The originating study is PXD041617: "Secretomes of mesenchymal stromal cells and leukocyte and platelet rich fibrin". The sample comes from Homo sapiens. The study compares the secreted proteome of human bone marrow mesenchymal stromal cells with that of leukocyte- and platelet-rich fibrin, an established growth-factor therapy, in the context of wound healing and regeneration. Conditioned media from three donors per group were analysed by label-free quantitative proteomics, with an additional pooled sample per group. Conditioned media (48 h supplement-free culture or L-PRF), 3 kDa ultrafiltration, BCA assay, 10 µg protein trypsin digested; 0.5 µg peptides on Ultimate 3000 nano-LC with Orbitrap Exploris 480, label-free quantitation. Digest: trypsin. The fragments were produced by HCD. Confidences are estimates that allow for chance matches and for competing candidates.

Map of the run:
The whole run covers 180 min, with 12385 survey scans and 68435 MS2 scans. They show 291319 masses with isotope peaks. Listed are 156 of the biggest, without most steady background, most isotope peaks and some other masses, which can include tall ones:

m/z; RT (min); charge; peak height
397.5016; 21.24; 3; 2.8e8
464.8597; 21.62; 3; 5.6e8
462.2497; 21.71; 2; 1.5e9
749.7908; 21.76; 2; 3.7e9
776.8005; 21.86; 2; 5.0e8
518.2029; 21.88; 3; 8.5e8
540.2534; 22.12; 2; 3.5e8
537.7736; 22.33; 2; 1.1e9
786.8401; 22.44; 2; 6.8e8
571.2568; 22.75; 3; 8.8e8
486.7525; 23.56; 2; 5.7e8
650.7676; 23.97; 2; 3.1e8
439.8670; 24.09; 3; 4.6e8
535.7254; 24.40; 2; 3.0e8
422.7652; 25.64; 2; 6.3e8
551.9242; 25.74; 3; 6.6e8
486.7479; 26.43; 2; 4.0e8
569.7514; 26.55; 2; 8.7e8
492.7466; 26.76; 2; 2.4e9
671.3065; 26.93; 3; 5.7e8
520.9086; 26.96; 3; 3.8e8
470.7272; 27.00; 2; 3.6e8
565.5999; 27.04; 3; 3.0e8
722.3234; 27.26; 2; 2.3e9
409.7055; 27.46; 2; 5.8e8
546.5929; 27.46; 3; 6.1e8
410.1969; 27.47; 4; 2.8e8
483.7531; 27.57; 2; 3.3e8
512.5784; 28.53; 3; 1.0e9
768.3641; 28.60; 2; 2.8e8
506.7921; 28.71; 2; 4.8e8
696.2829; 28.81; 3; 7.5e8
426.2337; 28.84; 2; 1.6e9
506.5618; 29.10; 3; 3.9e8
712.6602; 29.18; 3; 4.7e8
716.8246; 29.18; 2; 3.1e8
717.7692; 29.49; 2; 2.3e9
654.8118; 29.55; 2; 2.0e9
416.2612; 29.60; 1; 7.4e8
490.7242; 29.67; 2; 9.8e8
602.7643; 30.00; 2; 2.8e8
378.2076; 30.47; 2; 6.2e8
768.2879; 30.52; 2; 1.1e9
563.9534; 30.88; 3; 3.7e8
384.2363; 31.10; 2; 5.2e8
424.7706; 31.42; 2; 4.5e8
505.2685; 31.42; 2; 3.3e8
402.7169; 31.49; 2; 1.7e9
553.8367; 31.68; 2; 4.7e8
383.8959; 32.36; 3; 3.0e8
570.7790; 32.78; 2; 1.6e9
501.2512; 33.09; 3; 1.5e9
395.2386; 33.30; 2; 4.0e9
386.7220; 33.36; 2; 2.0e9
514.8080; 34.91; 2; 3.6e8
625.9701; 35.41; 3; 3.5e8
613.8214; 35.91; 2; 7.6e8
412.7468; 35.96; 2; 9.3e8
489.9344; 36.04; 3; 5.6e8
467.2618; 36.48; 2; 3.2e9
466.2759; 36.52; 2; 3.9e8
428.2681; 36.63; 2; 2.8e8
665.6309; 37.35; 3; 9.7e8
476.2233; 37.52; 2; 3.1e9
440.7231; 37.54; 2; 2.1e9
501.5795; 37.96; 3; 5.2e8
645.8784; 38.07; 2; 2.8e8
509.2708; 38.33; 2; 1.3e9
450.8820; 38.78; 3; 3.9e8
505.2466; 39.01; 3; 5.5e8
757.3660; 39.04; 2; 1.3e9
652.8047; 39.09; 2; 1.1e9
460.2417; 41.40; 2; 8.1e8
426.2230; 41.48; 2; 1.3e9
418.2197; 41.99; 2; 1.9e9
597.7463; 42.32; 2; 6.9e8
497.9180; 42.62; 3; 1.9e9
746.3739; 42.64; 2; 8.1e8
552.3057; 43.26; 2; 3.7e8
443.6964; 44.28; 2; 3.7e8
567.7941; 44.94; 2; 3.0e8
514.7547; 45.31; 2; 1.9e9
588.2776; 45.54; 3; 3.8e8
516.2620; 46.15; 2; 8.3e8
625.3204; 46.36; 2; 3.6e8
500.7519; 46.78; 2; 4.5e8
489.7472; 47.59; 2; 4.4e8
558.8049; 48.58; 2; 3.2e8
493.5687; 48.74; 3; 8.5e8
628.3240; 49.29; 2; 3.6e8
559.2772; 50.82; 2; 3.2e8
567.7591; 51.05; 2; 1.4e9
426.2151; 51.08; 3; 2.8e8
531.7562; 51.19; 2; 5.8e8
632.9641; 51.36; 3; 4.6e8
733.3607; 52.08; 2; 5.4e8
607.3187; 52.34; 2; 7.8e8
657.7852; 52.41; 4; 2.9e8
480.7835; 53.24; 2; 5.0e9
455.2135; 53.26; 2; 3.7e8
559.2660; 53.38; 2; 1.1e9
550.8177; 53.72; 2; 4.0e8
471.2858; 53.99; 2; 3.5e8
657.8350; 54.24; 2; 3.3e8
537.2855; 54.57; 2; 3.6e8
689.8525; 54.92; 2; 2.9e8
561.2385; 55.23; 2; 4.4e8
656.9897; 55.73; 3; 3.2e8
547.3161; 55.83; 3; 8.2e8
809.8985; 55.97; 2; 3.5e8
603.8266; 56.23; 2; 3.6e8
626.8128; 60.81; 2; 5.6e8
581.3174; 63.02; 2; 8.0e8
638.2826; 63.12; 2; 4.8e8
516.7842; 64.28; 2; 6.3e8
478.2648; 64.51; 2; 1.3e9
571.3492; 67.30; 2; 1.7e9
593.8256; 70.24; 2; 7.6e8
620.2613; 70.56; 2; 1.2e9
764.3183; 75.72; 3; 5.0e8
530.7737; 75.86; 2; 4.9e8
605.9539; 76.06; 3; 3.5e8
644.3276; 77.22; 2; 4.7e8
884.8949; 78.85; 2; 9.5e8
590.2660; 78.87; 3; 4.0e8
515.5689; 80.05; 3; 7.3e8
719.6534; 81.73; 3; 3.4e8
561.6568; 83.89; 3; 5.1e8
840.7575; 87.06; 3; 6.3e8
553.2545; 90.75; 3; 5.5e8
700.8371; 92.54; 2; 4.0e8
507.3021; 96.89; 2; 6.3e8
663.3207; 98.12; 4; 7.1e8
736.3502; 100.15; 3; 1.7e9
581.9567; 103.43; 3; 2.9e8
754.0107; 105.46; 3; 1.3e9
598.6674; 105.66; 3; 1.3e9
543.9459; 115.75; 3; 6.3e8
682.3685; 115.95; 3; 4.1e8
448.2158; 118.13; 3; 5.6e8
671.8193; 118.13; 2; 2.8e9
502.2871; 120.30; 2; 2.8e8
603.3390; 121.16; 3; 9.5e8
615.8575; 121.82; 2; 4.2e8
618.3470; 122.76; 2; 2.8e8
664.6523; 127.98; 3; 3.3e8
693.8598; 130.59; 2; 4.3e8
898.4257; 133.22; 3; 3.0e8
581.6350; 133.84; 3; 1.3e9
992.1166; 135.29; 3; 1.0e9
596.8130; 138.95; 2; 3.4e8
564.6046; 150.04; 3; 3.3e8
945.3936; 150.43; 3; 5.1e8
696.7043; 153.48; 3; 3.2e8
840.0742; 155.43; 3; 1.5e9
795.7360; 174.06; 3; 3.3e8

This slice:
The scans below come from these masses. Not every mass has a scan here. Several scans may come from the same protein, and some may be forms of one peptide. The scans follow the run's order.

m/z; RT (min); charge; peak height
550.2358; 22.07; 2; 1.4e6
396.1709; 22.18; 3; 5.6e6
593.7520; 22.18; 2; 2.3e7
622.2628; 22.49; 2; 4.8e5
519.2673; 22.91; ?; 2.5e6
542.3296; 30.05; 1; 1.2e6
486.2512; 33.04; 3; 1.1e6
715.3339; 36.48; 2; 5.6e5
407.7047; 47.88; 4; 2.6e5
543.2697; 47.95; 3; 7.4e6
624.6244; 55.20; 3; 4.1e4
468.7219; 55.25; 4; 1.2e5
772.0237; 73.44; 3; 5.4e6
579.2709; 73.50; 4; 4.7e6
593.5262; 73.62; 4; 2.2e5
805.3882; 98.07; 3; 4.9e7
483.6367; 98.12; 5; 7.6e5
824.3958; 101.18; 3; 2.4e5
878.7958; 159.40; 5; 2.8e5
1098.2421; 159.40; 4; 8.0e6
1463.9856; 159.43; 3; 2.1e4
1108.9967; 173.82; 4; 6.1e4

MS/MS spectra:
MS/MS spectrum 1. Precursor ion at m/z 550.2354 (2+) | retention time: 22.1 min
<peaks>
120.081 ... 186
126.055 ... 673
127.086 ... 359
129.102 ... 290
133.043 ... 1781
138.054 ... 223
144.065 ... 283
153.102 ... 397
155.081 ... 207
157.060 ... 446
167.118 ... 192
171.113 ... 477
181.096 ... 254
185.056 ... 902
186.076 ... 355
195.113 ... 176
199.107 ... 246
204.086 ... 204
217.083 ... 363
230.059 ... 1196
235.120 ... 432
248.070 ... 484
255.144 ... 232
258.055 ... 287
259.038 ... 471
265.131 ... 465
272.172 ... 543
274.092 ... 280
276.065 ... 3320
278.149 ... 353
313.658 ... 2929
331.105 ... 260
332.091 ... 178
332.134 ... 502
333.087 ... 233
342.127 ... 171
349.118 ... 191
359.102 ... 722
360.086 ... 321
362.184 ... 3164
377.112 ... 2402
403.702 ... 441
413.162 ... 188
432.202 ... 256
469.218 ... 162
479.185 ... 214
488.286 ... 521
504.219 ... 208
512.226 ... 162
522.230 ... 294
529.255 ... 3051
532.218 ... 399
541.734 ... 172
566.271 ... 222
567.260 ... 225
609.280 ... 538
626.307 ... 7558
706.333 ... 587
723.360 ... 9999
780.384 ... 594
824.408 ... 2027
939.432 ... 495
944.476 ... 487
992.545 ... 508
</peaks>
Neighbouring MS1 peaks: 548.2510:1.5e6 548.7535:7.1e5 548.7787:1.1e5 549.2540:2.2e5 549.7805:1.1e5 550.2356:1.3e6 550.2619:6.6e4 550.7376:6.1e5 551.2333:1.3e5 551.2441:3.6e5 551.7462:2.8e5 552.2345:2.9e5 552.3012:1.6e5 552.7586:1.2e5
Annotated peaks:
133.04  a1
167.12  internal PP-CO
171.11  internal TP-CO
181.10  internal TP-H2O
195.11  internal PP
199.11  internal TP
217.08  internal DT
248.07  a2
255.14  y2-NH3
258.06  b2-H2O
265.13  y4^2+
272.17  y2
276.07  b2
313.66  y5^2+
349.12  a3
359.10  b3-H2O
362.18  y6^2+
377.11  b3
403.70  y7-H2O^2+
432.20  y3
512.23  y4-NH3
529.26  y4
609.28  y5-NH3
626.31  y5
706.33  y6-NH3
723.36  y6
824.41  y7
939.43  y8
ID: C[Carbamidomethyl]DTPPPC[Carbamidomethyl]PR [99%]
Source protein: Immunoglobulin heavy constant gamma 3 (IGHG3, P01860)

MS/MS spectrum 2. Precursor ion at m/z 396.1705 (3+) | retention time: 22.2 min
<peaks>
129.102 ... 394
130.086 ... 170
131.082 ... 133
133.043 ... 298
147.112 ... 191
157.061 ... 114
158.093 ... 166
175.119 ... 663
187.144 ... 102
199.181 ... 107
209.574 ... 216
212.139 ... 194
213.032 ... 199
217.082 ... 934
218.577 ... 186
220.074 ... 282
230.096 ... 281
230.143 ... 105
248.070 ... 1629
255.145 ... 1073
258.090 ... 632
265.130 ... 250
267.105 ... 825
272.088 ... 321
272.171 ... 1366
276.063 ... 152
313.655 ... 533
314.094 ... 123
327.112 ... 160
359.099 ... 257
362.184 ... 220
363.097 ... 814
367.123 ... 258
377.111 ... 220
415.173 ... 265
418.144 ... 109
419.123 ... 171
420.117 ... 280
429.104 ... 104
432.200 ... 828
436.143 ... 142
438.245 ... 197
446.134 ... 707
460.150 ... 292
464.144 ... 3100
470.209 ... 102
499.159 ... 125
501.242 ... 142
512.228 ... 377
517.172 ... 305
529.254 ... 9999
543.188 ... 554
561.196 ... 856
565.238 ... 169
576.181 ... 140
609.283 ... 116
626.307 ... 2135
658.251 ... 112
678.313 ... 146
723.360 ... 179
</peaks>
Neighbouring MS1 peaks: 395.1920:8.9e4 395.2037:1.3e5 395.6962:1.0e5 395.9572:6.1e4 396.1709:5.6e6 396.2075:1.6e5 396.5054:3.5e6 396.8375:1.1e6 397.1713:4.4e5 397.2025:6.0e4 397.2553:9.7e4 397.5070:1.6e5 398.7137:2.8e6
Relative to scan 1, this peptide measures about 87.03 Da heavier. The peaks in common include scan 1's y2, y3, y4, y4^2+, y5, y5^2+, y6 and y6^2+. Shifted by that mass: that scan's b2 to 363.10 (b3 here), b3 to 464.14 (b4 here).
Annotated peaks:
133.04  immonium C(cam)
158.09  y1-NH3
175.12  y1
217.08  internal DT
220.07  a2
230.10  internal PC[Carbamidomethyl]-CO
248.07  b2
255.15  y2-NH3
258.09  internal PC[Carbamidomethyl]
265.13  y4^2+
272.17  y2
276.06  internal C[Carbamidomethyl]D
313.66  y5^2+
359.10  internal C[Carbamidomethyl]DT-H2O
362.18  y6^2+
363.10  b3
377.11  internal C[Carbamidomethyl]DT
415.17  y3-NH3
432.20  y3
446.13  b4-H2O
464.14  b4
512.23  y4-NH3
529.25  y4
543.19  b5-H2O
561.20  b5
609.28  y5-NH3
626.31  y5
658.25  b6
723.36  y6
ID: SC[Carbamidomethyl]DTPPPC[Carbamidomethyl]PR [99%]
Source protein: Immunoglobulin heavy constant gamma 3 (IGHG3, P01860)

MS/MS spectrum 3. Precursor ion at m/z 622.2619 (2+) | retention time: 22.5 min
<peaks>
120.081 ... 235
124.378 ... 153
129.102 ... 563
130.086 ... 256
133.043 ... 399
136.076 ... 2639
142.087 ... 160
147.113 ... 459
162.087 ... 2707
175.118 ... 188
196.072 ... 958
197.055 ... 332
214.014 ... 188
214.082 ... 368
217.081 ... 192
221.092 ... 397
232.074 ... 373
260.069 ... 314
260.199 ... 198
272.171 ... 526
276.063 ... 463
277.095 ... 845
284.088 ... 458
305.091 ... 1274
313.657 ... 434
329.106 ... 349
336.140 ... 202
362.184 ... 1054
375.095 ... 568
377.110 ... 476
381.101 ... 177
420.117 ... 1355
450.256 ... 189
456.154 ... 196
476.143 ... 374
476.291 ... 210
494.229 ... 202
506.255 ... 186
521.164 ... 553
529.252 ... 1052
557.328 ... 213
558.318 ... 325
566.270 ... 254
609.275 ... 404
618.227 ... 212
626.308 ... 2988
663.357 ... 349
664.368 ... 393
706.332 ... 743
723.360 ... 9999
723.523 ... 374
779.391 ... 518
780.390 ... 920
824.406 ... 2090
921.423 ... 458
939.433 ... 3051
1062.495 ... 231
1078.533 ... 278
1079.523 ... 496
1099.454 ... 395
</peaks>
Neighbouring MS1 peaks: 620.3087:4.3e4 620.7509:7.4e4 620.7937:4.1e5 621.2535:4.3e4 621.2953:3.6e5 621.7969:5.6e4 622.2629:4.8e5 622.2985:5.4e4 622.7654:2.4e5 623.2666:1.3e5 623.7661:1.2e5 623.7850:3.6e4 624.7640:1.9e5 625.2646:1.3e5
Against scan 2, the neutral mass is about 57.02 Da heavier. Shared peaks include that scan's y1, y2, y4, y5, y5^2+, y6 and y6^2+. Moved by the same mass: scan 2's b2 to 305.09, b3 to 420.12, b4 to 521.16.
Annotated peaks:
133.04  immonium C(cam)
175.12  y1
217.08  internal DT
272.17  y2
276.06  internal C[Carbamidomethyl]D
277.10  a2
305.09  b2
313.66  y5^2+
362.18  y6^2+
377.11  internal C[Carbamidomethyl]DT
420.12  b3
521.16  b4
529.25  y4
609.28  y5-NH3
626.31  y5
706.33  y6-NH3
723.36  y6
824.41  y7
921.42  y8-H2O
939.43  y8
1099.45  y9
ID: [Carbamidomethyl]-SC[Carbamidomethyl]DTPPPC[Carbamidomethyl]PR [85%]
Source protein: Immunoglobulin heavy constant gamma 3 (IGHG3, P01860)

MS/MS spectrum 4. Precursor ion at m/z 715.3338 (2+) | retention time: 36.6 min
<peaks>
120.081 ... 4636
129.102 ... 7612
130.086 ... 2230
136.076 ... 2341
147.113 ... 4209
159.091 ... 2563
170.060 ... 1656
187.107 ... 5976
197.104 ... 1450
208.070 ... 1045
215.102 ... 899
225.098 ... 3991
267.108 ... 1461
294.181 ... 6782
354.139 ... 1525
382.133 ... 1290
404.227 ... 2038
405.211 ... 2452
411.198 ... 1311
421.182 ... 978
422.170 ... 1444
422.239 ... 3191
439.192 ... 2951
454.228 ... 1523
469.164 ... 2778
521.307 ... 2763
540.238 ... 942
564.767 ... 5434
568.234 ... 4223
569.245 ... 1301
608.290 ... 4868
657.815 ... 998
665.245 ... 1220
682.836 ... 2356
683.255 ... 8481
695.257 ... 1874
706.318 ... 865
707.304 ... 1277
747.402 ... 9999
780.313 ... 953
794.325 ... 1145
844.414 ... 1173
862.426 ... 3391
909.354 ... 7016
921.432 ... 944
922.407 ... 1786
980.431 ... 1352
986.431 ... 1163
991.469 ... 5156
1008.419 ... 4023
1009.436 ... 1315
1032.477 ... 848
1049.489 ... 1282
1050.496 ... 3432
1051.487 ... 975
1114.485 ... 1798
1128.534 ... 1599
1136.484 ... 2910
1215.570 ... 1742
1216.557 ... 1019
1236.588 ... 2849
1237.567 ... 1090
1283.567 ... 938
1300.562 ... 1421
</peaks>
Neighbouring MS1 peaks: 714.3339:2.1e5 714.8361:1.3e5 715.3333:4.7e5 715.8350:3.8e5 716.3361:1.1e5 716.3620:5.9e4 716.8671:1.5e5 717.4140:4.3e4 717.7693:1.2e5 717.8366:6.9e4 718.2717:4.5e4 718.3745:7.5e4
Annotated peaks:
120.08  immonium F
129.10  y1-H2O
130.09  y1-NH3
147.11  y1
187.11  a2
197.10  internal SH-CO
215.10  b2
225.10  internal SH
267.11  internal HE
294.18  y2
354.14  internal SHE
382.13  internal HED
404.23  y3-H2O
405.21  y3-NH3
411.20  a4
421.18  b4-H2O
422.24  y3
439.19  b4
454.23  internal PEVQ
469.16  internal SHED
521.31  y4
540.24  a5
564.77  y9^2+
568.23  b5
608.29  y10^2+
657.82  y11^2+
665.25  b6-H2O
683.26  b6
706.32  p-H2O^2+
747.40  y6
780.31  b7
844.41  y7-H2O
862.43  y7
909.35  b8
980.43  a9
991.47  y8
1008.42  b9
1128.53  y9
1136.48  b10
1215.57  y10
ID: DVSHEDPEVQFK [99%]
Source protein: Immunoglobulin heavy constant gamma 3 (IGHG3, P01860)

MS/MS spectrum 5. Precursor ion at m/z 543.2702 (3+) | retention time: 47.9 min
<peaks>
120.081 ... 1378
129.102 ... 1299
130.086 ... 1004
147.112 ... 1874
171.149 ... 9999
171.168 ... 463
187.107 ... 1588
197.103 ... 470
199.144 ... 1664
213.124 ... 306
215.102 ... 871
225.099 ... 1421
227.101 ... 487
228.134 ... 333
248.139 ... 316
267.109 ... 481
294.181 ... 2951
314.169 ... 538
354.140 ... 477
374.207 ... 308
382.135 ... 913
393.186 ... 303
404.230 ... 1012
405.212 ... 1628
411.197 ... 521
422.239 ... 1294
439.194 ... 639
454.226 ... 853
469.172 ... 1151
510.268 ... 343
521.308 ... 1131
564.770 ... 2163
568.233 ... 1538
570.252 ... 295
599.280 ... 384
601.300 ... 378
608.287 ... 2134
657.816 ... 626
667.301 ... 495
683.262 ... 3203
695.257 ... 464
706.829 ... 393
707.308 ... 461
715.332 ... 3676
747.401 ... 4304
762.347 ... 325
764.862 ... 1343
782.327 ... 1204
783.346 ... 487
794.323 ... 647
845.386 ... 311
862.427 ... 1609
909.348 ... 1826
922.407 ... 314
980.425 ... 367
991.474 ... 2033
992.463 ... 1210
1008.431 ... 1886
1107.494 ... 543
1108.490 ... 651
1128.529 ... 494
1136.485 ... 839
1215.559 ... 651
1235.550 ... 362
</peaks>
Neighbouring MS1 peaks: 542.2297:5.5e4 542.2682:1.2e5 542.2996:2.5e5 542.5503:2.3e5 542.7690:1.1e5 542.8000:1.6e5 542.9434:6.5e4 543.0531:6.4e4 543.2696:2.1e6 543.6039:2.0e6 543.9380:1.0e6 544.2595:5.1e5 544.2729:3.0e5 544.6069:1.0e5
Against scan 4, this peptide measures about 198.14 Da heavier. Shared peaks include scan 4's y6, y7, y8, y9, y9^2+, y10, y10^2+ and y11^2+. Shifted by that mass: scan 4's b8 to 1107.49 (b10 here).
Annotated peaks:
120.08  immonium F
129.10  y1-H2O
130.09  y1-NH3
147.11  y1
171.15  a2
187.11  internal VS
197.10  internal SH-CO
199.14  b2
215.10  internal VD
225.10  internal SH
227.10  internal PE
228.13  internal VQ
267.11  internal HE
294.18  y2
314.17  b3
354.14  internal SHE
374.21  y6^2+
382.14  internal HED
404.23  y3-H2O
405.21  y3-NH3
422.24  y3
439.19  internal DVSH
454.23  internal PEVQ
521.31  y4
564.77  y9^2+
599.28  y10-H2O^2+
601.30  internal PEVQF
608.29  y10^2+
657.82  y11^2+
706.83  y12-NH3^2+
715.33  y12^2+
747.40  y6
764.86  y13^2+
862.43  y7
991.47  y8
1107.49  b10
1108.49  b10 M+1
1128.53  y9
1215.56  y10
ID: VVDVSHEDPEVQFK [99%]
Source protein: Immunoglobulin heavy constant gamma 3 (IGHG3, P01860)

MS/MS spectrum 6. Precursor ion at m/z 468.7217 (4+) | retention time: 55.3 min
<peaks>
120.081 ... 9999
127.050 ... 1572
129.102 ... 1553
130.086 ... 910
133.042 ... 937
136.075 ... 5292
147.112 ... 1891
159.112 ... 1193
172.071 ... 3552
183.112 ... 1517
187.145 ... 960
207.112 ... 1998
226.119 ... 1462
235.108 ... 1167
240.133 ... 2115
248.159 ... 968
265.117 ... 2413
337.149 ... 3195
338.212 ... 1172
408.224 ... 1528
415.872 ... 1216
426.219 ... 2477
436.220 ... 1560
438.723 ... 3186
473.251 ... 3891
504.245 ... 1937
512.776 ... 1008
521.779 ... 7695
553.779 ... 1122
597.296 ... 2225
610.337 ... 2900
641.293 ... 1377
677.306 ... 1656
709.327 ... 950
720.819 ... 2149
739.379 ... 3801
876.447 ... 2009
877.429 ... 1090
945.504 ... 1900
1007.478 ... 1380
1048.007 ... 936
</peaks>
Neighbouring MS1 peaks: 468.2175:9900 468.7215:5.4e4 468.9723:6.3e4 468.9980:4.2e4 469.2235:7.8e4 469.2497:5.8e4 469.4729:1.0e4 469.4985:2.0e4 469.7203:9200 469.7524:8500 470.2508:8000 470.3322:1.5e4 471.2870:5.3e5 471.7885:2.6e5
Annotated peaks:
120.08  immonium F
133.04  immonium C(cam)
172.07  b2
207.11  internal FS-CO
235.11  internal FS
426.22  y3
438.72  y7^2+
504.25  y8^2+
553.78  y9^2+
597.30  y10^2+
610.34  y5
677.31  y11^2+
720.82  y12^2+
739.38  y6
876.45  y7
1007.48  y8
ID: GNIFSC[Carbamidomethyl]SVMHEALHNR [99%]
Source protein: Immunoglobulin heavy constant gamma 3 (IGHG3, P01860)

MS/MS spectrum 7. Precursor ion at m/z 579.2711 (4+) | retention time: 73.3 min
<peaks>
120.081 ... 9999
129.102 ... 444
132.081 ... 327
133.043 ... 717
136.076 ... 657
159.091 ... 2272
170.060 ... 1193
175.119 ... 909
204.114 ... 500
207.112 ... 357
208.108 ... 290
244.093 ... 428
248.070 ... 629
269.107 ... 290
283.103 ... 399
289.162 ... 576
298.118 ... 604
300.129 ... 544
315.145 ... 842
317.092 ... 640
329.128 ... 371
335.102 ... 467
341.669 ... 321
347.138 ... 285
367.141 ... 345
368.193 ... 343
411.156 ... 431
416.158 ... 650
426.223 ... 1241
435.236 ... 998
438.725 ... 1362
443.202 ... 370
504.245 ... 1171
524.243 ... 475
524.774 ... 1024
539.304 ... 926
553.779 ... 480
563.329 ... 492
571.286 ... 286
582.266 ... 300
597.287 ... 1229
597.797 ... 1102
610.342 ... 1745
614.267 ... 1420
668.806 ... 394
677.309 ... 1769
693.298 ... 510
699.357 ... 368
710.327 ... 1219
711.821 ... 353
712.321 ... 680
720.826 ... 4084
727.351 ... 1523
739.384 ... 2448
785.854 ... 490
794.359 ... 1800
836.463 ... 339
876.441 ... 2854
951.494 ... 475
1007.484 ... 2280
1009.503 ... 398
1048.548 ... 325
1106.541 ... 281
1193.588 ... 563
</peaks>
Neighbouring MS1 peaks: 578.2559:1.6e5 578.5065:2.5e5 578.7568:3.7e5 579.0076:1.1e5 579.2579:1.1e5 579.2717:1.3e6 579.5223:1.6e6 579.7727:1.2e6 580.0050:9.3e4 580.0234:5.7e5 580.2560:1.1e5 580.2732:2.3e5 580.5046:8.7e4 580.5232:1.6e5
Relative to scan 6, the neutral mass is about 442.20 Da heavier. The peaks in common include scan 6's y6, y7, y7^2+, y8, y8^2+, y9^2+, y11^2+ and y12^2+. Moved by the same mass: that scan's b2 to 614.27 (b5 here).
Annotated peaks:
120.08  immonium F
133.04  immonium C(cam)
159.09  immonium W
175.12  y1
248.07  internal SC[Carbamidomethyl]
269.11  internal MH
289.16  y2
298.12  b2-NH3
300.13  internal QGN
315.15  b2
317.09  internal SC[Carbamidomethyl]S-H2O
329.13  internal C[Carbamidomethyl]SV-H2O
335.10  internal SC[Carbamidomethyl]S
347.14  internal C[Carbamidomethyl]SV
426.22  y3
438.73  y7^2+
443.20  b3
504.25  y8^2+
539.30  y4
553.78  y9^2+
610.34  y5
614.27  b5
677.31  y11^2+
699.36  a6
710.33  b6-NH3
711.82  y12-H2O^2+
720.83  y12^2+
727.35  b6
739.38  y6
785.85  y13-NH3^2+
794.36  y13^2+
876.44  y7
1007.48  y8
1106.54  y9
1193.59  y10
ID: WQQGNIFSC[Carbamidomethyl]SVMHEALHNR [99%]
Source protein: Immunoglobulin heavy constant gamma 3 (IGHG3, P01860)

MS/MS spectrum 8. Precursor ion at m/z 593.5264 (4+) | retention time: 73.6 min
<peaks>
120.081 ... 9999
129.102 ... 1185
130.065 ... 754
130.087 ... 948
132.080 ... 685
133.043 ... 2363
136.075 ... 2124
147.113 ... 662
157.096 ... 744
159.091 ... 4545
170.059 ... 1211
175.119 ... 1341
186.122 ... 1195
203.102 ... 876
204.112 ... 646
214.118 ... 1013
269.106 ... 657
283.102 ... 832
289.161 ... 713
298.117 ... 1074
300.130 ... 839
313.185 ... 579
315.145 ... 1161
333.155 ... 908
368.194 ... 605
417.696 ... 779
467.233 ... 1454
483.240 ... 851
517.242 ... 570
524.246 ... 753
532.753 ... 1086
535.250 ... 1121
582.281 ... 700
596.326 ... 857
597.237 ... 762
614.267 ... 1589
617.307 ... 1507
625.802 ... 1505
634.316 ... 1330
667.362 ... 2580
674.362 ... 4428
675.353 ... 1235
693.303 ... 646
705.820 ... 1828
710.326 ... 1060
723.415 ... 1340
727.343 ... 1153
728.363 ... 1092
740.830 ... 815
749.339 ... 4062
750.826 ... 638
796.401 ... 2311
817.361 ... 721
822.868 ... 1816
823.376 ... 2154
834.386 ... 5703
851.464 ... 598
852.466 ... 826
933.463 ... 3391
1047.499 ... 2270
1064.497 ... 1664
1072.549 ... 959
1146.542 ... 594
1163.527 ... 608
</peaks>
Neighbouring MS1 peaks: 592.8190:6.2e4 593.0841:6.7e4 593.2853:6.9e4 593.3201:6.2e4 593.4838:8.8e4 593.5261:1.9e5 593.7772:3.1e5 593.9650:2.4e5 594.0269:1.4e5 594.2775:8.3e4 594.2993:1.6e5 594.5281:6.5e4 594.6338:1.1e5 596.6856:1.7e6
Against scan 7, the neutral mass is about 57.02 Da heavier. Recurring here: scan 7's b2, b5, b6, y1 and y2. Shifted by that mass: scan 7's y3 to 483.24, y4 to 596.33, y5 to 667.36, y6 to 796.40, y7 to 933.46.
Annotated peaks:
120.08  immonium F
133.04  immonium C(cam)
159.09  immonium W
175.12  y1
269.11  internal MH
289.16  y2
298.12  b2-NH3
300.13  internal QGN
315.15  b2
467.23  y7^2+
483.24  y3
524.25  y8-NH3^2+
532.75  y8^2+
582.28  y9^2+
596.33  y4
597.24  b5-NH3
614.27  b5
625.80  y10^2+
667.36  y5
705.82  y11^2+
710.33  b6-NH3
727.34  b6
740.83  y12-NH3^2+
749.34  y12^2+
796.40  y6
822.87  y13^2+
823.38  y13^2+ M+1
933.46  y7
1064.50  y8
1146.54  y9-NH3
ID: WQQGNIFSC[Carbamidomethyl]SVMHEALH[Carbamidomethyl]NR [90%]
Source protein: Immunoglobulin heavy constant gamma 3 (IGHG3, P01860)

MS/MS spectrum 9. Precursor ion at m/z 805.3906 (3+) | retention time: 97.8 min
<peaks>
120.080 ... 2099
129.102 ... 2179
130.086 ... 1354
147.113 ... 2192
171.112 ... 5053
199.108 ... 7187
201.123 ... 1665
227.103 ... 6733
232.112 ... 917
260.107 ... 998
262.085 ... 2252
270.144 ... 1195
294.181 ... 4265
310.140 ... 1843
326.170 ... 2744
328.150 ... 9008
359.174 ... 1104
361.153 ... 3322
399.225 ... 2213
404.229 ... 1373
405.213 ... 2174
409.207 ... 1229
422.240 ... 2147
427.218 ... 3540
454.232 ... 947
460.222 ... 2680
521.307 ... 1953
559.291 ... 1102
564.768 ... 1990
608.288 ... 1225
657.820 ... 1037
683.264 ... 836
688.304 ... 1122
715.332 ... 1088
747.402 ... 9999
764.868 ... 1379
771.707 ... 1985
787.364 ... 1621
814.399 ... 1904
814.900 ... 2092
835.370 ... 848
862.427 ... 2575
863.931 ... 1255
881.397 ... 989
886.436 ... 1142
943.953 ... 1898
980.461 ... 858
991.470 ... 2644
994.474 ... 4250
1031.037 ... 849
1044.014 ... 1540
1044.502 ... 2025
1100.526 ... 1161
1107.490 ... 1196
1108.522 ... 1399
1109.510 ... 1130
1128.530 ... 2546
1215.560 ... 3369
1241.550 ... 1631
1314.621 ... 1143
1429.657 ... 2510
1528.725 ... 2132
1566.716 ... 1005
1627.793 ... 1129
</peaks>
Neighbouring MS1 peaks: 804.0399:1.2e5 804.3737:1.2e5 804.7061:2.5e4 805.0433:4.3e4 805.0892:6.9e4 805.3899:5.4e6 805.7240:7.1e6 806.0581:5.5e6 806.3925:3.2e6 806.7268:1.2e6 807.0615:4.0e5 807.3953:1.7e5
Against scan 5, the neutral mass is about 786.36 Da heavier. Shared peaks include scan 5's y8, y9, y9^2+, y10, y10^2+, y11^2+, y12^2+ and y13^2+. Shifted by that mass: scan 5's b3 to 1100.53 (b10 here).
Annotated peaks:
120.08  immonium F
129.10  y1-H2O
130.09  y1-NH3
147.11  y1
171.11  a2
199.11  b2
201.12  internal VT
227.10  internal PE
232.11  internal C[Carbamidomethyl]V-CO
260.11  internal C[Carbamidomethyl]V
262.09  internal TC[Carbamidomethyl]
294.18  y2
310.14  b3-H2O
326.17  internal PEV
328.15  b3
359.17  internal C[Carbamidomethyl]VV
361.15  internal VTC[Carbamidomethyl]
399.23  a4
404.23  y3-H2O
405.21  y3-NH3
409.21  b4-H2O
422.24  y3
427.22  b4
454.23  internal PEVQ
460.22  internal VTC[Carbamidomethyl]V
521.31  y4
564.77  y9^2+
608.29  y10^2+
657.82  y11^2+
715.33  y12^2+
747.40  y6
764.87  y13^2+
771.71  y20^3+
787.36  b7
814.40  y14^2+
814.90  y14^2+ M+1
862.43  y7
863.93  y15^2+
886.44  b8
943.95  y16^2+
991.47  y8
994.47  y17^2+
1044.01  y18^2+
1100.53  b10
1108.52  y19^2+
1128.53  y9
1215.56  y10
1314.62  y11
1429.66  y12
1528.73  y13
1627.79  y14
ID: TPEVTC[Carbamidomethyl]VVVDVSHEDPEVQFK [99%]
Source protein: Immunoglobulin heavy constant gamma 3 (IGHG3, P01860)

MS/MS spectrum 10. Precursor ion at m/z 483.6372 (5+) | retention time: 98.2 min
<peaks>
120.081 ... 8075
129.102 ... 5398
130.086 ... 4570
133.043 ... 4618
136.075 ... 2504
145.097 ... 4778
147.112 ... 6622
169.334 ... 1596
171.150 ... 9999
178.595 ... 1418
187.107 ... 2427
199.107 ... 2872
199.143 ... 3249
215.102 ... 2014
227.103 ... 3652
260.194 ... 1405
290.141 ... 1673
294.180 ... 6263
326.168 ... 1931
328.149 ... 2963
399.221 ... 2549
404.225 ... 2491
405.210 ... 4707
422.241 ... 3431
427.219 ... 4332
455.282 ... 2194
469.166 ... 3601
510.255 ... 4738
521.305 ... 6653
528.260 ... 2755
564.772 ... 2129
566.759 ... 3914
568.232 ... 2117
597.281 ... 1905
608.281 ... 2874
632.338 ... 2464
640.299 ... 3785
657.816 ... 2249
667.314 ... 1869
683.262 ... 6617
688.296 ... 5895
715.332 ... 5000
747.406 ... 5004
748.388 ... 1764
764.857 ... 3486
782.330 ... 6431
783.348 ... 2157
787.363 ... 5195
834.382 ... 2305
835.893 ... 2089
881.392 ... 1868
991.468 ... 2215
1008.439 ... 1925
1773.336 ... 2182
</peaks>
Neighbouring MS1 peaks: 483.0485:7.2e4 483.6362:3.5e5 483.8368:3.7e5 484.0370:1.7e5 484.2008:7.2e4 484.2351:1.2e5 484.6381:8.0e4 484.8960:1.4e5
Same neutral mass as scan 9, in a different charge state and at about the same time. Shared peaks include that scan's y4, y6, y8, y9^2+, y10^2+, y11^2+, y12^2+ and y13^2+.
Annotated peaks:
120.08  immonium F
129.10  y1-H2O
130.09  y1-NH3
133.04  immonium C(cam)
147.11  y1
171.15  internal VV-CO
187.11  internal VS
199.11  b2
199.14  internal VV
215.10  internal VD
227.10  internal PE
294.18  y2
326.17  internal PEV
328.15  b3
399.22  a4
404.23  y3-H2O
405.21  y3-NH3
422.24  y3
427.22  b4
469.17  internal SHED
510.26  y13^3+
521.31  y4
528.26  b5
564.77  y9^2+
608.28  y10^2+
632.34  y5-H2O
657.82  y11^2+
688.30  b6
715.33  y12^2+
747.41  y6
764.86  y13^2+
787.36  b7
834.38  b15^2+
991.47  y8
ID: TPEVTC[Carbamidomethyl]VVVDVSHEDPEVQFK [95%]; alternatively PTEVTC[Carbamidomethyl]VVVDVSHEDPEVQFK [5%]
Source protein: Immunoglobulin heavy constant gamma 3 (IGHG3, P01860)

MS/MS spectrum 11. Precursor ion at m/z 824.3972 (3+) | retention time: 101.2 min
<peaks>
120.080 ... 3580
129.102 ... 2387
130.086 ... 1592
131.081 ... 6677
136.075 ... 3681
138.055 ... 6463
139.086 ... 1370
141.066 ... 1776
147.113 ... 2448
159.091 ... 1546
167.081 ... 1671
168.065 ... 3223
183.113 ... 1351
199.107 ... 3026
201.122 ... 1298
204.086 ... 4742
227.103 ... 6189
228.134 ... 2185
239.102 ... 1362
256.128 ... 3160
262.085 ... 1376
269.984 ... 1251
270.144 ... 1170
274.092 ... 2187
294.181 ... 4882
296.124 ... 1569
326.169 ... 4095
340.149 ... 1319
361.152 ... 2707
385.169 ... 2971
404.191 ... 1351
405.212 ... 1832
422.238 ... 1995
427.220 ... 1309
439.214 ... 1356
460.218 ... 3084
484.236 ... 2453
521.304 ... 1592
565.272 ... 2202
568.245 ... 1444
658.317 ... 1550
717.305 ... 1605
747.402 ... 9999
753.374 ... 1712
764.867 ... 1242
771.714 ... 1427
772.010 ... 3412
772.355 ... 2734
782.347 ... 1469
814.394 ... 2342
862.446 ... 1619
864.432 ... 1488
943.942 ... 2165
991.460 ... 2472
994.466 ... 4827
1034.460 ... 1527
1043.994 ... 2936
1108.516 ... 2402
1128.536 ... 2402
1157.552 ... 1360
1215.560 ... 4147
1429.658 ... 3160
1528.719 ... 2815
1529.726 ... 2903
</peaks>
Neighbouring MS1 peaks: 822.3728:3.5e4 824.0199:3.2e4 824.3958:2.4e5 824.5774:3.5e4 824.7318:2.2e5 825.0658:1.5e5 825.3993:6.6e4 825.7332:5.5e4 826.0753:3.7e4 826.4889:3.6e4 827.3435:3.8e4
Against scan 9, this peptide measures about 57.02 Da heavier. Shared peaks include that scan's y12, y13, y13^2+, y14^2+, y16^2+, y17^2+, y18^2+ and y19^2+. Shifted by that mass: that scan's b2 to 256.13, b3 to 385.17, b4 to 484.24, b10 to 1157.55.
Annotated peaks:
120.08  immonium F
129.10  y1-H2O
130.09  y1-NH3
131.08  a1
147.11  y1
183.11  internal VT-H2O
199.11  internal PE-CO
201.12  internal VT
227.10  internal PE
228.13  a2
256.13  b2
262.09  internal TC[Carbamidomethyl]
294.18  y2
326.17  internal PEV
361.15  internal VTC[Carbamidomethyl]
385.17  b3
405.21  y3-NH3
422.24  y3
427.22  internal PEVT
460.22  internal VTC[Carbamidomethyl]V
484.24  b4
521.30  y4
747.40  y6
764.87  y13^2+
814.39  y14^2+
862.45  y7
943.94  y16^2+
991.46  y8
994.47  y17^2+
1043.99  y18^2+
1108.52  y19^2+
1128.54  y9
1157.55  b10
1215.56  y10
1429.66  y12
1528.72  y13
1529.73  y13 M+1
ID: [Carbamidomethyl]-TPEVTC[Carbamidomethyl]VVVDVSHEDPEVQFK [50%]; alternatively TPE[Carbamidomethyl]VTC[Carbamidomethyl]VVVDVSHEDPEVQFK [10%]
Source protein: Immunoglobulin heavy constant gamma 3 (IGHG3, P01860), if the peptide is right

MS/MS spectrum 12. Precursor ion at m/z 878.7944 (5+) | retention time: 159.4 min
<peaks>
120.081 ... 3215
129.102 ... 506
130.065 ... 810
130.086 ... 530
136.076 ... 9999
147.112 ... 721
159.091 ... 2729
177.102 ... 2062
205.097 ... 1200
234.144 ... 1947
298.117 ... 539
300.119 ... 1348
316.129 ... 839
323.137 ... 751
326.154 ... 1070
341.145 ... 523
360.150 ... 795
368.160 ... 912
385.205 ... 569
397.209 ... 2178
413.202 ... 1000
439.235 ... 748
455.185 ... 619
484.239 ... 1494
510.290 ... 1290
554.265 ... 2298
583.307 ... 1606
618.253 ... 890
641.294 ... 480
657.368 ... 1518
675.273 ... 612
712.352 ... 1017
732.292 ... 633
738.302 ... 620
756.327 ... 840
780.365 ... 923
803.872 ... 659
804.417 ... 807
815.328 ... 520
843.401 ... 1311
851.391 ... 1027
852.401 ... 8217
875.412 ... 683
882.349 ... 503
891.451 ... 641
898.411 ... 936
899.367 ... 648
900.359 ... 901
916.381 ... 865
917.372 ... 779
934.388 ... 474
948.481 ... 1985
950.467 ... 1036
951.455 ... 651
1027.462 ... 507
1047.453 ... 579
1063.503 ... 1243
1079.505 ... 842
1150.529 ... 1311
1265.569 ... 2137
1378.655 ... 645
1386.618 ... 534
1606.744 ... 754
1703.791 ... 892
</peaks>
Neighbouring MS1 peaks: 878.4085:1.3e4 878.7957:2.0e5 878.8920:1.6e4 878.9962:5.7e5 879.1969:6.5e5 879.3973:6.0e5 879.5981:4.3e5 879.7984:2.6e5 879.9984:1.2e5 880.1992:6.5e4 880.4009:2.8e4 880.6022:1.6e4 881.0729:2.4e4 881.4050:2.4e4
Annotated peaks:
120.08  immonium F
129.10  y1-H2O
130.09  y1-NH3
136.08  immonium Y
147.11  y1
159.09  immonium W
177.10  a2
205.10  b2
234.14  y2
298.12  internal EW-H2O
300.12  internal PSD
316.13  internal EW
326.15  internal PPM
341.15  internal PEN
360.15  internal SSGQ
368.16  b3
397.21  y3
413.20  internal PSDI
439.24  internal PPML
455.19  internal PENN
484.24  internal PSDIA
510.29  y4
554.27  internal PPMLD
583.31  internal PSDIAV
618.25  internal PENNY
641.29  internal PPMLDS
657.37  y5
732.29  internal PENNYN
780.37  b7
803.87  y14^2+
804.42  y6
843.40  y15-H2O^2+
851.39  b8
852.40  y15^2+
891.45  y7
948.48  y8
950.47  b9
1063.50  y9
1079.51  b10
1150.53  y10
1265.57  b11
1378.66  y12
1606.74  y14
1703.79  y15
ID: GFYPSDIAVEWESSGQPENNYNTTPPMLDSDGSFFLYSK [99%]
Source protein: Immunoglobulin heavy constant gamma 3 (IGHG3, P01860)

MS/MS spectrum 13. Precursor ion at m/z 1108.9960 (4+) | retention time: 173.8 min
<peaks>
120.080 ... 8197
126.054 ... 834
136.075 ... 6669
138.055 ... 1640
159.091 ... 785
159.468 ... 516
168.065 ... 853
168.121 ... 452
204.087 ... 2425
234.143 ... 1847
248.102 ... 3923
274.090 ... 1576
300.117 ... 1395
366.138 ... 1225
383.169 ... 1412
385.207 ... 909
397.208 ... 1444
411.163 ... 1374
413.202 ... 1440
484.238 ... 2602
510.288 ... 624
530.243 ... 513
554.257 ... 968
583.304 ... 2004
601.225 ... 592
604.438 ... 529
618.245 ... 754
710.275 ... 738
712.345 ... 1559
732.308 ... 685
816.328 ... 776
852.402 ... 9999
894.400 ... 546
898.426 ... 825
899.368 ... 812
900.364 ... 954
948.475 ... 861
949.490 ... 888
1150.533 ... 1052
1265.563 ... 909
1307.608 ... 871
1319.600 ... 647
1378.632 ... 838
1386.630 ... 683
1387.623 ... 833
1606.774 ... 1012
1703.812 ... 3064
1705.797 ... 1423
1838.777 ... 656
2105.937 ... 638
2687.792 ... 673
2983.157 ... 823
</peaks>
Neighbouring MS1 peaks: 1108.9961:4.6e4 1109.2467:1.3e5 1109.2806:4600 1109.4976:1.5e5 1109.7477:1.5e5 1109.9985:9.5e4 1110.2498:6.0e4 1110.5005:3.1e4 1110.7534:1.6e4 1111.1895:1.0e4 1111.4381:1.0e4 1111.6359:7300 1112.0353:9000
Annotated peaks:
120.08  immonium F
136.08  immonium Y
159.09  immonium W
234.14  y2
248.10  b2
300.12  internal PSD
383.17  a3
397.21  y3
411.16  b3
413.20  internal PSDI
484.24  internal PSDIA
510.29  y4
583.30  internal PSDIAV
618.25  internal PENNY
710.28  b6
852.40  y15^2+
894.40  b8
948.48  y8
1150.53  y10
1265.56  y11
1378.63  y12
1606.77  y14
1703.81  y15
ID: [Carbamyl]-GFYPSDIAVEWESSGQPENNYNTTPPMLDSDGSFFLYSK [40%]
Source protein: Immunoglobulin heavy constant gamma 3 (IGHG3, P01860), if the peptide is right

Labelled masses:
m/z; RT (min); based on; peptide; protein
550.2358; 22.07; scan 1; C[Carbamidomethyl]DTPPPC[Carbamidomethyl]PR; IGHG3
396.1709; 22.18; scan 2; SC[Carbamidomethyl]DTPPPC[Carbamidomethyl]PR; IGHG3
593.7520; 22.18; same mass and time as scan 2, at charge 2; SC[Carbamidomethyl]DTPPPC[Carbamidomethyl]PR; IGHG3
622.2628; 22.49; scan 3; [Carbamidomethyl]-SC[Carbamidomethyl]DTPPPC[Carbamidomethyl]PR; IGHG3
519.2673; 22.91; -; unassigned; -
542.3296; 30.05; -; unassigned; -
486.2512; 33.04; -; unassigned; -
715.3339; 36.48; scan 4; DVSHEDPEVQFK; IGHG3
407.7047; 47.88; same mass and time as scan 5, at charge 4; VVDVSHEDPEVQFK; IGHG3
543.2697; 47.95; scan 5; VVDVSHEDPEVQFK; IGHG3
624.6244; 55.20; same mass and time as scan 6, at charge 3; GNIFSC[Carbamidomethyl]SVMHEALHNR; IGHG3
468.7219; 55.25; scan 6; GNIFSC[Carbamidomethyl]SVMHEALHNR; IGHG3
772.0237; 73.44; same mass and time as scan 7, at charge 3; WQQGNIFSC[Carbamidomethyl]SVMHEALHNR; IGHG3
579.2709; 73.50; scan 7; WQQGNIFSC[Carbamidomethyl]SVMHEALHNR; IGHG3
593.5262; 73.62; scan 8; WQQGNIFSC[Carbamidomethyl]SVMHEALH[Carbamidomethyl]NR; IGHG3
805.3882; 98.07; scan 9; TPEVTC[Carbamidomethyl]VVVDVSHEDPEVQFK; IGHG3
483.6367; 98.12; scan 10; TPEVTC[Carbamidomethyl]VVVDVSHEDPEVQFK; IGHG3
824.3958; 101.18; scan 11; [Carbamidomethyl]-TPEVTC[Carbamidomethyl]VVVDVSHEDPEVQFK (uncertain); IGHG3, if the peptide is right
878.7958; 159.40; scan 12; GFYPSDIAVEWESSGQPENNYNTTPPMLDSDGSFFLYSK; IGHG3
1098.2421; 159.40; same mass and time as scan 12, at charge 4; GFYPSDIAVEWESSGQPENNYNTTPPMLDSDGSFFLYSK; IGHG3
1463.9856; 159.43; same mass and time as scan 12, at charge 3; GFYPSDIAVEWESSGQPENNYNTTPPMLDSDGSFFLYSK; IGHG3
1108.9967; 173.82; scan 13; [Carbamyl]-GFYPSDIAVEWESSGQPENNYNTTPPMLDSDGSFFLYSK (only a guess); IGHG3, if the peptide is right

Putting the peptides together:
- Scans 1, 2, 3, 4, 5, 6, 7, 8, 9, 10 and 12: 8 peptides of Immunoglobulin heavy constant gamma 3 (IGHG3, P01860). These scans cover residues 119-128, 186-206, 301-339 and 347-365 of its 446 residues. Scans 11 and 13 may belong here too.